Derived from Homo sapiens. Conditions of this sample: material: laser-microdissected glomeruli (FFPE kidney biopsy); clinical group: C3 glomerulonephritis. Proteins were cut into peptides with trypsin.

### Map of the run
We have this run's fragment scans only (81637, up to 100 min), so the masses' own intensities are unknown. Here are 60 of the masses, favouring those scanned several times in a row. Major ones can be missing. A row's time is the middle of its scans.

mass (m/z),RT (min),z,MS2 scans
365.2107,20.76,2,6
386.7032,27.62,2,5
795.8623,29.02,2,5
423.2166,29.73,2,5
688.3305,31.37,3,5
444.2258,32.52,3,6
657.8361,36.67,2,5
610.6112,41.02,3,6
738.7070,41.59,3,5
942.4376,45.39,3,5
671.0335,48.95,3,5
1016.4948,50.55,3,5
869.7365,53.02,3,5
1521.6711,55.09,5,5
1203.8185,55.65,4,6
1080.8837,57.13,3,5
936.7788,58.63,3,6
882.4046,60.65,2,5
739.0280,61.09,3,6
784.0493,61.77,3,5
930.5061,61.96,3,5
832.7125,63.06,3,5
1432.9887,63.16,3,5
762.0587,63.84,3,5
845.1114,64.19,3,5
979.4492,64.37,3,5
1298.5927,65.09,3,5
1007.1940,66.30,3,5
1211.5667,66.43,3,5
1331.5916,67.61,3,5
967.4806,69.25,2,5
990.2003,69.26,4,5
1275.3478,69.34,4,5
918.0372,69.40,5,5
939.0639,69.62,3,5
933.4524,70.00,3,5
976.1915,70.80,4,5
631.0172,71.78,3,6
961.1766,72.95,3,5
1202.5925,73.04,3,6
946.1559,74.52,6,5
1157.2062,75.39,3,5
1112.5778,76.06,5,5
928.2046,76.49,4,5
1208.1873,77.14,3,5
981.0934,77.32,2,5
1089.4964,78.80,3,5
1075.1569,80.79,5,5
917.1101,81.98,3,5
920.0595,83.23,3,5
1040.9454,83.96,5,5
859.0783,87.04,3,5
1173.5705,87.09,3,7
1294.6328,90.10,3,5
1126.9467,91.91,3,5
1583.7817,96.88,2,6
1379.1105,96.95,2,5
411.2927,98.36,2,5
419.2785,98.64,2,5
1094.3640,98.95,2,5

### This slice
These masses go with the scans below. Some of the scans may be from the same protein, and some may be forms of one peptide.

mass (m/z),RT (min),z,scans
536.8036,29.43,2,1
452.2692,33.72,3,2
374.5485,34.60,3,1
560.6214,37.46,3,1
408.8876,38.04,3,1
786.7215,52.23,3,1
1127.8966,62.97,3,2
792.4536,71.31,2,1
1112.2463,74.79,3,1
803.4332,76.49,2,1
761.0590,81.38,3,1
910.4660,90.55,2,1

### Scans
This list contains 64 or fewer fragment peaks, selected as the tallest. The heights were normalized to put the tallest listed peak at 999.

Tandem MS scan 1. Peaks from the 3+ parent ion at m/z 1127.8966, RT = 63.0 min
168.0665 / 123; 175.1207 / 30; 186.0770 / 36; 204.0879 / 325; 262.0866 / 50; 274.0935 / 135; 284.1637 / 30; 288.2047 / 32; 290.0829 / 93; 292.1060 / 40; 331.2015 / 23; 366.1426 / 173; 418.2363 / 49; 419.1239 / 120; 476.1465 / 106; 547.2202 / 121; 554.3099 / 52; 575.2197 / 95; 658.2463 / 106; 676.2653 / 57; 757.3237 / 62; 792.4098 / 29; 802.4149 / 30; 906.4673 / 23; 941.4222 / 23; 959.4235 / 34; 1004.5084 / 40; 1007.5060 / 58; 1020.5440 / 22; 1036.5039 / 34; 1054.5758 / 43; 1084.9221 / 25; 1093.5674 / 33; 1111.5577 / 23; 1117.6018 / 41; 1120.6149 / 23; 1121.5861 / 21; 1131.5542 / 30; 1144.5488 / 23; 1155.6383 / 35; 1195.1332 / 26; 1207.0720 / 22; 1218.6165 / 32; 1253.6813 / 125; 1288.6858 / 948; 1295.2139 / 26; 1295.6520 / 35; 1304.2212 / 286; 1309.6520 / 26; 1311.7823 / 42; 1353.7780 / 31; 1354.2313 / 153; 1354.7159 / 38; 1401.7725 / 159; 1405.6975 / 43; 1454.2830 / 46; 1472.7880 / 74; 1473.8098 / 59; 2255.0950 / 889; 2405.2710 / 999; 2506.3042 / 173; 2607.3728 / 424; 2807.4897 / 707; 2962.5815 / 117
Ion assignments:
175.1207  y1
288.2047  y2
554.3099  y4
792.4098  y6
906.4673  y7
1007.5060  y8
1288.6858  y11
1401.7725  y12
1472.7880  y13
2405.2710  y23
2506.3042  y24
1253.6813  y24 2+
2607.3728  y25
2807.4897  y27
290.0829  b2
419.1239  b3
476.1465  b4
575.2197  b5
676.2653  b6
658.2463  b6-H2O
757.3237  b7-H2O
959.4235  b9-H2O
1405.6975  b28-H2O 2+
262.0866  a2
547.2202  a5
Hits: {"C[+57.0215]EEGVTVTTPSLSGAGSYLALPALTNTHHELR": "99%"}

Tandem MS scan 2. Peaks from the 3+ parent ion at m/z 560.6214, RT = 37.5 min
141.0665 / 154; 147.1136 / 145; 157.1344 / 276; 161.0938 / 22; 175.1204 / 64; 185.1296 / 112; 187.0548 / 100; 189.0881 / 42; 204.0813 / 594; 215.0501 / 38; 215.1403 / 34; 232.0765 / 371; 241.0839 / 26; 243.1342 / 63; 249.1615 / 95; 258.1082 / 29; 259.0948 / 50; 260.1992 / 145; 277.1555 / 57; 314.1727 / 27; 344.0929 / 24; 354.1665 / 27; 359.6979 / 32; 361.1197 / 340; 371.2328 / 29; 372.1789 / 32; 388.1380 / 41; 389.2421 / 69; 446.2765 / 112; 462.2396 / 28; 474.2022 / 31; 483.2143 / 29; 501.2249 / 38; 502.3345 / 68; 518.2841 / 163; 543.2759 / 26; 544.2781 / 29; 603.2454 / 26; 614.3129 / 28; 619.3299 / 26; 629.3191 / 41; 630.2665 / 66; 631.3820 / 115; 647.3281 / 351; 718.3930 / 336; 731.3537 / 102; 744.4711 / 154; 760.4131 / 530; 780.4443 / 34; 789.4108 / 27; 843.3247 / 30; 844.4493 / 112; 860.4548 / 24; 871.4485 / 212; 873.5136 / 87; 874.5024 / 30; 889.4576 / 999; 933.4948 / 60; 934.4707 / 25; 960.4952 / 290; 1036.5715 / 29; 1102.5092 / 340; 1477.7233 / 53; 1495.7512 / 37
Ion assignments:
147.1136  y1
260.1992  y2
502.3345  y4
631.3820  y5
744.4711  y6
873.5136  y7
1036.5715  y8
619.3299  y10 2+
1495.7512  y12
185.1296  b2
314.1727  b3
1477.7233  y12-H2O
157.1344  a2
Hits: {"ALEESNYELEGK[+57.0215]IK": "70%", "none of these": "30%"}

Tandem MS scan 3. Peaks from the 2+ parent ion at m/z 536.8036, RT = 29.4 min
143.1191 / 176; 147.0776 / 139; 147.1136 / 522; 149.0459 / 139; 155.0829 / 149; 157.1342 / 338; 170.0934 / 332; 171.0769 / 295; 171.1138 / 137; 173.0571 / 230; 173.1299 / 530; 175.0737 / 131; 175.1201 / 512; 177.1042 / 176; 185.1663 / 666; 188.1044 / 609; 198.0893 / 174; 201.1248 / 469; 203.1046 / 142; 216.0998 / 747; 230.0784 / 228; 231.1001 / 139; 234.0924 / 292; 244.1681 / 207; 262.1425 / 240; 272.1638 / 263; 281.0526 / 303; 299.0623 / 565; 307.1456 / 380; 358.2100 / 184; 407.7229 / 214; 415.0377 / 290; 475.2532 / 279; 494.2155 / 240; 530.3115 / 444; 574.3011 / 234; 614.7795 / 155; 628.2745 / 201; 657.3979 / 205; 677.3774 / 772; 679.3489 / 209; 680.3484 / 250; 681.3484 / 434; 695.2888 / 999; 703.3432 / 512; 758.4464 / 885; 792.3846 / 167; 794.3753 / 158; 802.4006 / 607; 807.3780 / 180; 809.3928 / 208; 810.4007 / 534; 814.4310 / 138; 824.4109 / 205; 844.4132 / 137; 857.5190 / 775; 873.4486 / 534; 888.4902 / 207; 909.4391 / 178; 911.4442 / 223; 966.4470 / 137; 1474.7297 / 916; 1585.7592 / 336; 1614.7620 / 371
Ion assignments:
147.1136  y1
244.1681  y2
358.2100  y3
657.3979  y6
758.4464  y7
857.5190  y8
216.0998  b2
198.0893  b2-H2O
188.1044  a2
Hits: {"[+57.0215]-SAVTTVVNPK": "65%", "none of these": "35%"}

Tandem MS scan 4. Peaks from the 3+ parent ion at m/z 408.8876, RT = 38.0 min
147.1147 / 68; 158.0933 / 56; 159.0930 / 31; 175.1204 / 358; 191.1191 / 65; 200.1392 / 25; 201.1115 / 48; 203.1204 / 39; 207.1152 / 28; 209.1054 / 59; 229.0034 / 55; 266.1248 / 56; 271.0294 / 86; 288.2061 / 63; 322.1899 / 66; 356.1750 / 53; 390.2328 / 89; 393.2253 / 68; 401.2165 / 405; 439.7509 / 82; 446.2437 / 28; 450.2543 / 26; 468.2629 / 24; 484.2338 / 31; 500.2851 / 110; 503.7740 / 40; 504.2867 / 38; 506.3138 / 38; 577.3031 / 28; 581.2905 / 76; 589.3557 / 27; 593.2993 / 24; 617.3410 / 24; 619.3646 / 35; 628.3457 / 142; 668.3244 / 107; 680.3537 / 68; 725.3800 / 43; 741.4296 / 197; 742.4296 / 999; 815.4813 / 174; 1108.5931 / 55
Ion assignments:
175.1204  y1
401.2165  y3
201.1115  y3 2+
500.2851  y4
628.3457  y5
741.4296  y6
468.2629  y7 2+
503.7740  y8 2+
577.3031  y9 2+
484.2338  b4
725.3800  b6
158.0933  y1-NH3
191.1191  a2
Hits: {"AFAH[+57.0215]LQVPER": "50%", "[+57.0215]-AFAHLQVPER": "20%", "none of these": "30%"}
The fragments leave the site open.

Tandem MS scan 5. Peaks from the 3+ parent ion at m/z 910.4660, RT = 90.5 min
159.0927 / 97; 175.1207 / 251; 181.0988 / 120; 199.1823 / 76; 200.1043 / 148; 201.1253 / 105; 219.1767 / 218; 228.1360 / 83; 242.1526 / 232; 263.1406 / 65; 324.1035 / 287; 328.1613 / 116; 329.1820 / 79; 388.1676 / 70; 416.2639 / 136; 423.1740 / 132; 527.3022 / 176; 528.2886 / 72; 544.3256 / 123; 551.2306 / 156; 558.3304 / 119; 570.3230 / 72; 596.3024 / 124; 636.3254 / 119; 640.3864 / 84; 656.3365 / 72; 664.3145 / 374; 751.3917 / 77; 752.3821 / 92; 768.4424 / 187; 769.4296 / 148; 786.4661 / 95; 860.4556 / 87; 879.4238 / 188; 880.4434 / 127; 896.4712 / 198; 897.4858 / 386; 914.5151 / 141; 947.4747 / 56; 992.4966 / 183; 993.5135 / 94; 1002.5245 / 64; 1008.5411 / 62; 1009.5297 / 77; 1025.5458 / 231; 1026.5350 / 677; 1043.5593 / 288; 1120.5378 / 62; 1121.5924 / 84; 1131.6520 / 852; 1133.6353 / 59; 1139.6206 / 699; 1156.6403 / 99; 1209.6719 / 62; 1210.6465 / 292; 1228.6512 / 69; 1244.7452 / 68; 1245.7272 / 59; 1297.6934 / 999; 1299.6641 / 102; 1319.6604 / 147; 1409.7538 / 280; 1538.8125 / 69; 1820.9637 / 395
Ion assignments: nothing assigned
Hits: unassigned

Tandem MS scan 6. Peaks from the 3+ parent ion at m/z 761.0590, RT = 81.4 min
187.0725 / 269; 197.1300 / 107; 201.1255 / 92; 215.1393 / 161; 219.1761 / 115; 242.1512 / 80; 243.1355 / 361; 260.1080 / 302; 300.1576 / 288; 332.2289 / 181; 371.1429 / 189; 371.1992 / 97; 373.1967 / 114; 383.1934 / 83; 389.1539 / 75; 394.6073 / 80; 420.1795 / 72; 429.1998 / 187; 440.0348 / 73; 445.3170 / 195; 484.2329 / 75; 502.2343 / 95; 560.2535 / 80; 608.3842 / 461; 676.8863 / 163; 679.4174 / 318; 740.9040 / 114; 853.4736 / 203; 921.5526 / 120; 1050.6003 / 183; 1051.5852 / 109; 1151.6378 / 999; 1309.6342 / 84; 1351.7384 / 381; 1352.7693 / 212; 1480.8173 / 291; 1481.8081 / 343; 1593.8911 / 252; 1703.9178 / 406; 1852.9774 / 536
Ion assignments:
332.2289  y2
445.3170  y3
608.3842  y4
679.4174  y5
921.5526  y7
1050.6003  y8
1151.6378  y9
1351.7384  y11
1480.8173  y12
740.9040  y12 2+
1593.8911  y13
1852.9774  y15
187.0725  b2
300.1576  b3
429.1998  b4
560.2535  b5
1703.9178  y14-H2O
197.1300  int. LT-H2O
201.1255  int. SL
215.1393  int. LT
242.1512  int. QI
243.1355  int. LE
260.1080  int. MQ
371.1429  int. EMQ-H2O
389.1539  int. EMQ
502.2343  int. LEMQ
1481.8081  y12 13C
Hits: {"ADLEMQIESLTEELAYLK[+57.0215]K": "70%", "ADLEMQIESLTEELAYLKK[+57.0215]": "5%", "none of these": "25%"}
The fragments leave the site open.

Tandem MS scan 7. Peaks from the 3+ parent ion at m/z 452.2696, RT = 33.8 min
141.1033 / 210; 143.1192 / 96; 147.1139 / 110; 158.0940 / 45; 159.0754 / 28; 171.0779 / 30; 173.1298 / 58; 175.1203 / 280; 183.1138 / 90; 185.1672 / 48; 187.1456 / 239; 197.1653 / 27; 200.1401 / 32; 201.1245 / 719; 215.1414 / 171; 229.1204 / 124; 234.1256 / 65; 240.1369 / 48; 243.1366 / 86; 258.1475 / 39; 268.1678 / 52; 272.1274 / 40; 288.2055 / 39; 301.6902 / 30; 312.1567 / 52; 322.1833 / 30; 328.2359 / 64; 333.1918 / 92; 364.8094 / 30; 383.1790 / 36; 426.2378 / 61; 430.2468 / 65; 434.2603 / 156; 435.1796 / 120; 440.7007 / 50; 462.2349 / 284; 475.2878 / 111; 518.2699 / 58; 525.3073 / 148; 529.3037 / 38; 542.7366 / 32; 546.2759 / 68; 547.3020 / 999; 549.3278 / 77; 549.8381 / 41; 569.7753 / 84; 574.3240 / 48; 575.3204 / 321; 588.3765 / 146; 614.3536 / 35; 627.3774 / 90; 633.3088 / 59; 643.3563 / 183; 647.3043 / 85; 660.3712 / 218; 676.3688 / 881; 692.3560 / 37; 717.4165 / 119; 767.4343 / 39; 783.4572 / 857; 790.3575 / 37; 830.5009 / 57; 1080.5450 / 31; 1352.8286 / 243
Ion assignments:
147.1139  y1
475.2878  y4
588.3765  y5
717.4165  y6
830.5009  y7
549.3278  y10 2+
258.1475  b2
426.2378  b4
525.3073  b5
767.4343  b7
328.2359  y3-H2O
240.1369  b2-H2O
Hits: {"KEPAVLELEGK[+14.0157]K": "35%", "none of these": "65%"}

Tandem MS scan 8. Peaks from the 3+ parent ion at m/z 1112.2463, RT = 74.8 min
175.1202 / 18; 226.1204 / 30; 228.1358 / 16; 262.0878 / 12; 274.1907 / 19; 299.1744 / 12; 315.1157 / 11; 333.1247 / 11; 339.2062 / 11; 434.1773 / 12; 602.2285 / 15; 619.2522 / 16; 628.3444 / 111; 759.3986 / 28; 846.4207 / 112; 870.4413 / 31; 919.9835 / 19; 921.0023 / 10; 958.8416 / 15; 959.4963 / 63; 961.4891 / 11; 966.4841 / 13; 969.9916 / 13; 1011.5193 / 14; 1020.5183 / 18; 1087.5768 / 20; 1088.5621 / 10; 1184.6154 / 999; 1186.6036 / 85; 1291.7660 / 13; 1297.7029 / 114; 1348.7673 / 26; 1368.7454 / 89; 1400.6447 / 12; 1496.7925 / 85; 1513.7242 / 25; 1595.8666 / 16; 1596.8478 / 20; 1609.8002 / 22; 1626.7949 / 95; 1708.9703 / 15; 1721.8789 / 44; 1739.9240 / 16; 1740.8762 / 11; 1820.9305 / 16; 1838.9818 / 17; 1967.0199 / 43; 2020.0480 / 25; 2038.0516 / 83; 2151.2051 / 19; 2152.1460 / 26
Ion assignments:
175.1202  y1
274.1907  y2
628.3444  y5
759.3986  y6
846.4207  y7
959.4963  y8
1087.5768  y9
1184.6154  y10
1297.7029  y11
1368.7454  y12
1496.7925  y13
1595.8666  y14
1708.9703  y15
262.0878  b2
333.1247  b3
434.1773  b4
619.2522  b6
1400.6447  b14
1513.7242  b15
1626.7949  b16
870.4413  b17 2+
1838.9818  b18
919.9835  b18 2+
1967.0199  b19
2038.0516  b20
315.1157  b3-H2O
602.2285  b6-NH3
1609.8002  b16-NH3
1721.8789  b17-H2O
1820.9305  b18-H2O
2020.0480  b20-H2O
226.1204  int. PQ
228.1358  int. VQ
299.1744  int. VQA
339.2062  int. LPQ
Hits: {"C[+57.0215]TATNAAGTTQSHVLLLVQALPQISMPQEVR": "99%"}

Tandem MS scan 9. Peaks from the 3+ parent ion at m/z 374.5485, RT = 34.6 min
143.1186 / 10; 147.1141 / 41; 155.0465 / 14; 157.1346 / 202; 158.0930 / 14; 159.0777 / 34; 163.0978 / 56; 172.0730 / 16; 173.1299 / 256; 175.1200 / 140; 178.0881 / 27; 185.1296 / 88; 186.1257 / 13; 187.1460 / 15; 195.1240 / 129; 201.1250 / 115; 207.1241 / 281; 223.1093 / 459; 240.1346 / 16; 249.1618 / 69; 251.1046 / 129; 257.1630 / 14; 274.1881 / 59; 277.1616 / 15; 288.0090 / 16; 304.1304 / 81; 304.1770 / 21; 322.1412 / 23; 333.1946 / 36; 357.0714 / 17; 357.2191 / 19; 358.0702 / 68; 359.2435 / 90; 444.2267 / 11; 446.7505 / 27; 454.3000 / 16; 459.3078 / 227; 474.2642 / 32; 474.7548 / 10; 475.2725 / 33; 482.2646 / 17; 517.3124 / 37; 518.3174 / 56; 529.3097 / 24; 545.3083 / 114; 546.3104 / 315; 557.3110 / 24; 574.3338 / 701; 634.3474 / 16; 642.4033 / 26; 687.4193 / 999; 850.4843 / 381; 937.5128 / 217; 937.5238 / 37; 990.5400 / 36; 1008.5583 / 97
Ion assignments:
175.1200  y1
274.1881  y2
459.3078  y3
574.3338  y4
687.4193  y5
850.4843  y6
937.5128  y7
1008.5583  y8
185.1296  b2
474.2642  b8 2+
158.0930  y1-NH3
257.1630  y2-NH3
557.3110  y4-NH3
990.5400  y8-H2O
157.1346  a2
159.0777  int. AS
223.1093  int. SY-CO
251.1046  int. SY
304.1304  int. ASY-H2O
322.1412  int. ASY
Hits: {"LASYLDK[+57.0215]VR": "75%", "none of these": "25%"}

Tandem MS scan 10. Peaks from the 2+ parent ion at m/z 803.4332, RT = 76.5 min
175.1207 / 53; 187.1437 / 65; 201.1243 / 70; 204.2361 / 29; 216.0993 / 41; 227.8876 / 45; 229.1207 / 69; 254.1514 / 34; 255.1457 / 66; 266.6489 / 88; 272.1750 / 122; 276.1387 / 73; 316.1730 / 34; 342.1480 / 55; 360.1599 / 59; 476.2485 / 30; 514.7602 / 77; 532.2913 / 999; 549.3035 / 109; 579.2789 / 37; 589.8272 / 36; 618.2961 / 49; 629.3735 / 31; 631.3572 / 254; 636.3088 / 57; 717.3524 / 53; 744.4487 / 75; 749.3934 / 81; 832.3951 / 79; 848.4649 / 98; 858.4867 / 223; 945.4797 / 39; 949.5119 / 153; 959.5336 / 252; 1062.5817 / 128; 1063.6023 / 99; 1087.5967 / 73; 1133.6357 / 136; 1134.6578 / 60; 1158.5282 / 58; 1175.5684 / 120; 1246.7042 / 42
Ion assignments:
636.3088  y5
749.3934  y6
848.4649  y7
949.5119  y8
1133.6357  y10
229.1207  b2
360.1599  b3
618.2961  y5-H2O
342.1480  b3-H2O
201.1243  a2
316.1730  int. MLA
Hits: {"EVMLALTVLETC[+57.0215]VK": "99%"}
Probably mixed in: FDGALNVDLTEFQTNLVPYPR/3 at m/z 803.74, with y1 175.1207, y2 272.1750, y4 532.2913, y6 744.4487, b8 832.3951, y7 858.4867, b9 945.4797, y9 1087.5967, b11 1175.5684

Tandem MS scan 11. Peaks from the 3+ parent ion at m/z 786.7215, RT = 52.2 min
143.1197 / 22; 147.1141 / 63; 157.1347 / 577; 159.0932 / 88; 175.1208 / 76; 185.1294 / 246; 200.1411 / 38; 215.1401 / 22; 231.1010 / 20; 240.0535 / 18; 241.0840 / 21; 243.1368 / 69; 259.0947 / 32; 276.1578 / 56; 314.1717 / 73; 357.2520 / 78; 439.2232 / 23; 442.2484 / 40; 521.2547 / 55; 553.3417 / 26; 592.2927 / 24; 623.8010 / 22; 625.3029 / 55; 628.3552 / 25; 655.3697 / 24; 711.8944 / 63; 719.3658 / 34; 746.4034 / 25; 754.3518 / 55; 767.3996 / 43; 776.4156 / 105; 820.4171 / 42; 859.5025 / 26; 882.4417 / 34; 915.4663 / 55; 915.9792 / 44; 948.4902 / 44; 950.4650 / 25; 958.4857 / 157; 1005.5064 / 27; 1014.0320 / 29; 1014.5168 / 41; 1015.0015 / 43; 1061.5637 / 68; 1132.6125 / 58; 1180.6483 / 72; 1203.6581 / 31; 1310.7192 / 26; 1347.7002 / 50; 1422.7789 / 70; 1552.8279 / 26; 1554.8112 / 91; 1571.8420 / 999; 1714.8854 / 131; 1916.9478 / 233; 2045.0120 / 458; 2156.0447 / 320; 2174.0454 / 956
Ion assignments:
147.1141  y1
276.1578  y2
439.2232  y3
625.3029  y4
754.3518  y5
882.4417  y6
1180.6483  y9
1422.7789  y11
711.8944  y11 2+
776.4156  y12 2+
1714.8854  y13
958.4857  y15 2+
2045.0120  y16
2174.0454  y17
185.1294  b2
314.1717  b3
767.3996  y12-H2O 2+
2156.0447  y17-H2O
157.1347  a2
215.1401  int. LE-CO
231.1010  int. EE-CO
241.0840  int. EE-H2O
243.1368  int. LE
259.0947  int. EE
159.0932  W immonium
Hits: {"ALEESNYELEGKIKEWYEK": "99%"}

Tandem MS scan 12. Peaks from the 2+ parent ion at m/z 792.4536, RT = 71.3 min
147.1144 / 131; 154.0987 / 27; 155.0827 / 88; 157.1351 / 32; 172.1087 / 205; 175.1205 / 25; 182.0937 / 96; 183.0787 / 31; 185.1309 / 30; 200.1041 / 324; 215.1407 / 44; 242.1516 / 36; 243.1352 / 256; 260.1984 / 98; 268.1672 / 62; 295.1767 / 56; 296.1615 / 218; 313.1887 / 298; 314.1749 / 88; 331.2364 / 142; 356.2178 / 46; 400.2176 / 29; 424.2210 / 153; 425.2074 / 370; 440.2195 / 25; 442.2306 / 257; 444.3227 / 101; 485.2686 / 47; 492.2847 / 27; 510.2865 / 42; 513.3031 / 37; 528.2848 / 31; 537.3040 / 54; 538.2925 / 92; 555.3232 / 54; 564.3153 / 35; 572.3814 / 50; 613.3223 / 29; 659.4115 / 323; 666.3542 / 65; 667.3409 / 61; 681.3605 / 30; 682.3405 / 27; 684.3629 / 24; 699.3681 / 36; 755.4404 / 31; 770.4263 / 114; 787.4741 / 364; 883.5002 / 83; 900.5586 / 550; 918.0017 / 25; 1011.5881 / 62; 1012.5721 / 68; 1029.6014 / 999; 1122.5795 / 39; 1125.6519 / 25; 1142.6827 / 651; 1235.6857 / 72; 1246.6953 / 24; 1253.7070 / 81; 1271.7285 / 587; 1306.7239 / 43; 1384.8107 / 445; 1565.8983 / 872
Ion assignments:
147.1144  y1
260.1984  y2
331.2364  y3
444.3227  y4
572.3814  y5
659.4115  y6
787.4741  y7
900.5586  y8
1029.6014  y9
1142.6827  y10
1271.7285  y11
1384.8107  y12
200.1041  b2
313.1887  b3
442.2306  b4
555.3232  b5
684.3629  b6
1011.5881  y9-H2O
1012.5721  y9-NH3
1125.6519  y10-NH3
1253.7070  y11-H2O
182.0937  b2-H2O
183.0787  b2-NH3
295.1767  b3-H2O
296.1615  b3-NH3
424.2210  b4-H2O
425.2074  b4-NH3
537.3040  b5-H2O
538.2925  b5-NH3
666.3542  b6-H2O
667.3409  b6-NH3
1122.5795  b10-H2O
1235.6857  b11-H2O
1306.7239  b12-H2O
172.1087  a2
157.1351  int. AL-CO
185.1309  int. AL
215.1407  int. LE-CO
242.1516  int. LQ
243.1352  int. LE
314.1749  int. ALE
356.2178  int. LEI
Hits: {"QALEIELQSQLALK": "99%"}

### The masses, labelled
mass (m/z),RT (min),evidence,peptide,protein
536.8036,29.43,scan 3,[+57.0215]-SAVTTVVNPK (uncertain),"ITGB1, if the peptide is right"
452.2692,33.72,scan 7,KEPAVLELEGK[+14.0157]K (only a guess),"CAP1, if the peptide is right"
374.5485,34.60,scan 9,LASYLDK[+57.0215]VR (uncertain),"KRT10 (or a close relative), a contaminant, if the peptide is right"
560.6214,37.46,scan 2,ALEESNYELEGK[+57.0215]IK (uncertain),"KRT10 (or a close relative), a contaminant, if the peptide is right"
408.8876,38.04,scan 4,AFAH[+57.0215]LQVPER (uncertain),"HSPG2, if the peptide is right"
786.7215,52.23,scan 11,ALEESNYELEGKIKEWYEK,"KRT10 (or a close relative), a contaminant"
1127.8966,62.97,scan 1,C[+57.0215]EEGVTVTTPSLSGAGSYLALPALTNTHHELR,HSPG2
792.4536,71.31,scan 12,QALEIELQSQLALK,"KRT10 (or a close relative), a contaminant"
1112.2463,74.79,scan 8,C[+57.0215]TATNAAGTTQSHVLLLVQALPQISMPQEVR,HSPG2
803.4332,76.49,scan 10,EVMLALTVLETC[+57.0215]VK,TOM1L2 (or a close relative)
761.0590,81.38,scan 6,ADLEMQIESLTEELAYLK[+57.0215]K (uncertain),"KRT10 (or a close relative), a contaminant, if the peptide is right"
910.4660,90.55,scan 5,no label,-

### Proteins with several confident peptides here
- Scans 1 and 8: 2 peptides of Basement membrane-specific heparan sulfate proteoglycan core protein (HSPG2, P98160). These scans cover residues 3555-3585 and 3921-3952 of its 4391 residues. Scan 4 may belong here too.
- Scans 11 and 12: 2 peptides of Keratin, type I cytoskeletal 10 (KRT10, P13645), a common contaminant. These scans cover residues 166-184 and 373-386 of its 584 residues. Scans 2, 6 and 9 may belong here too.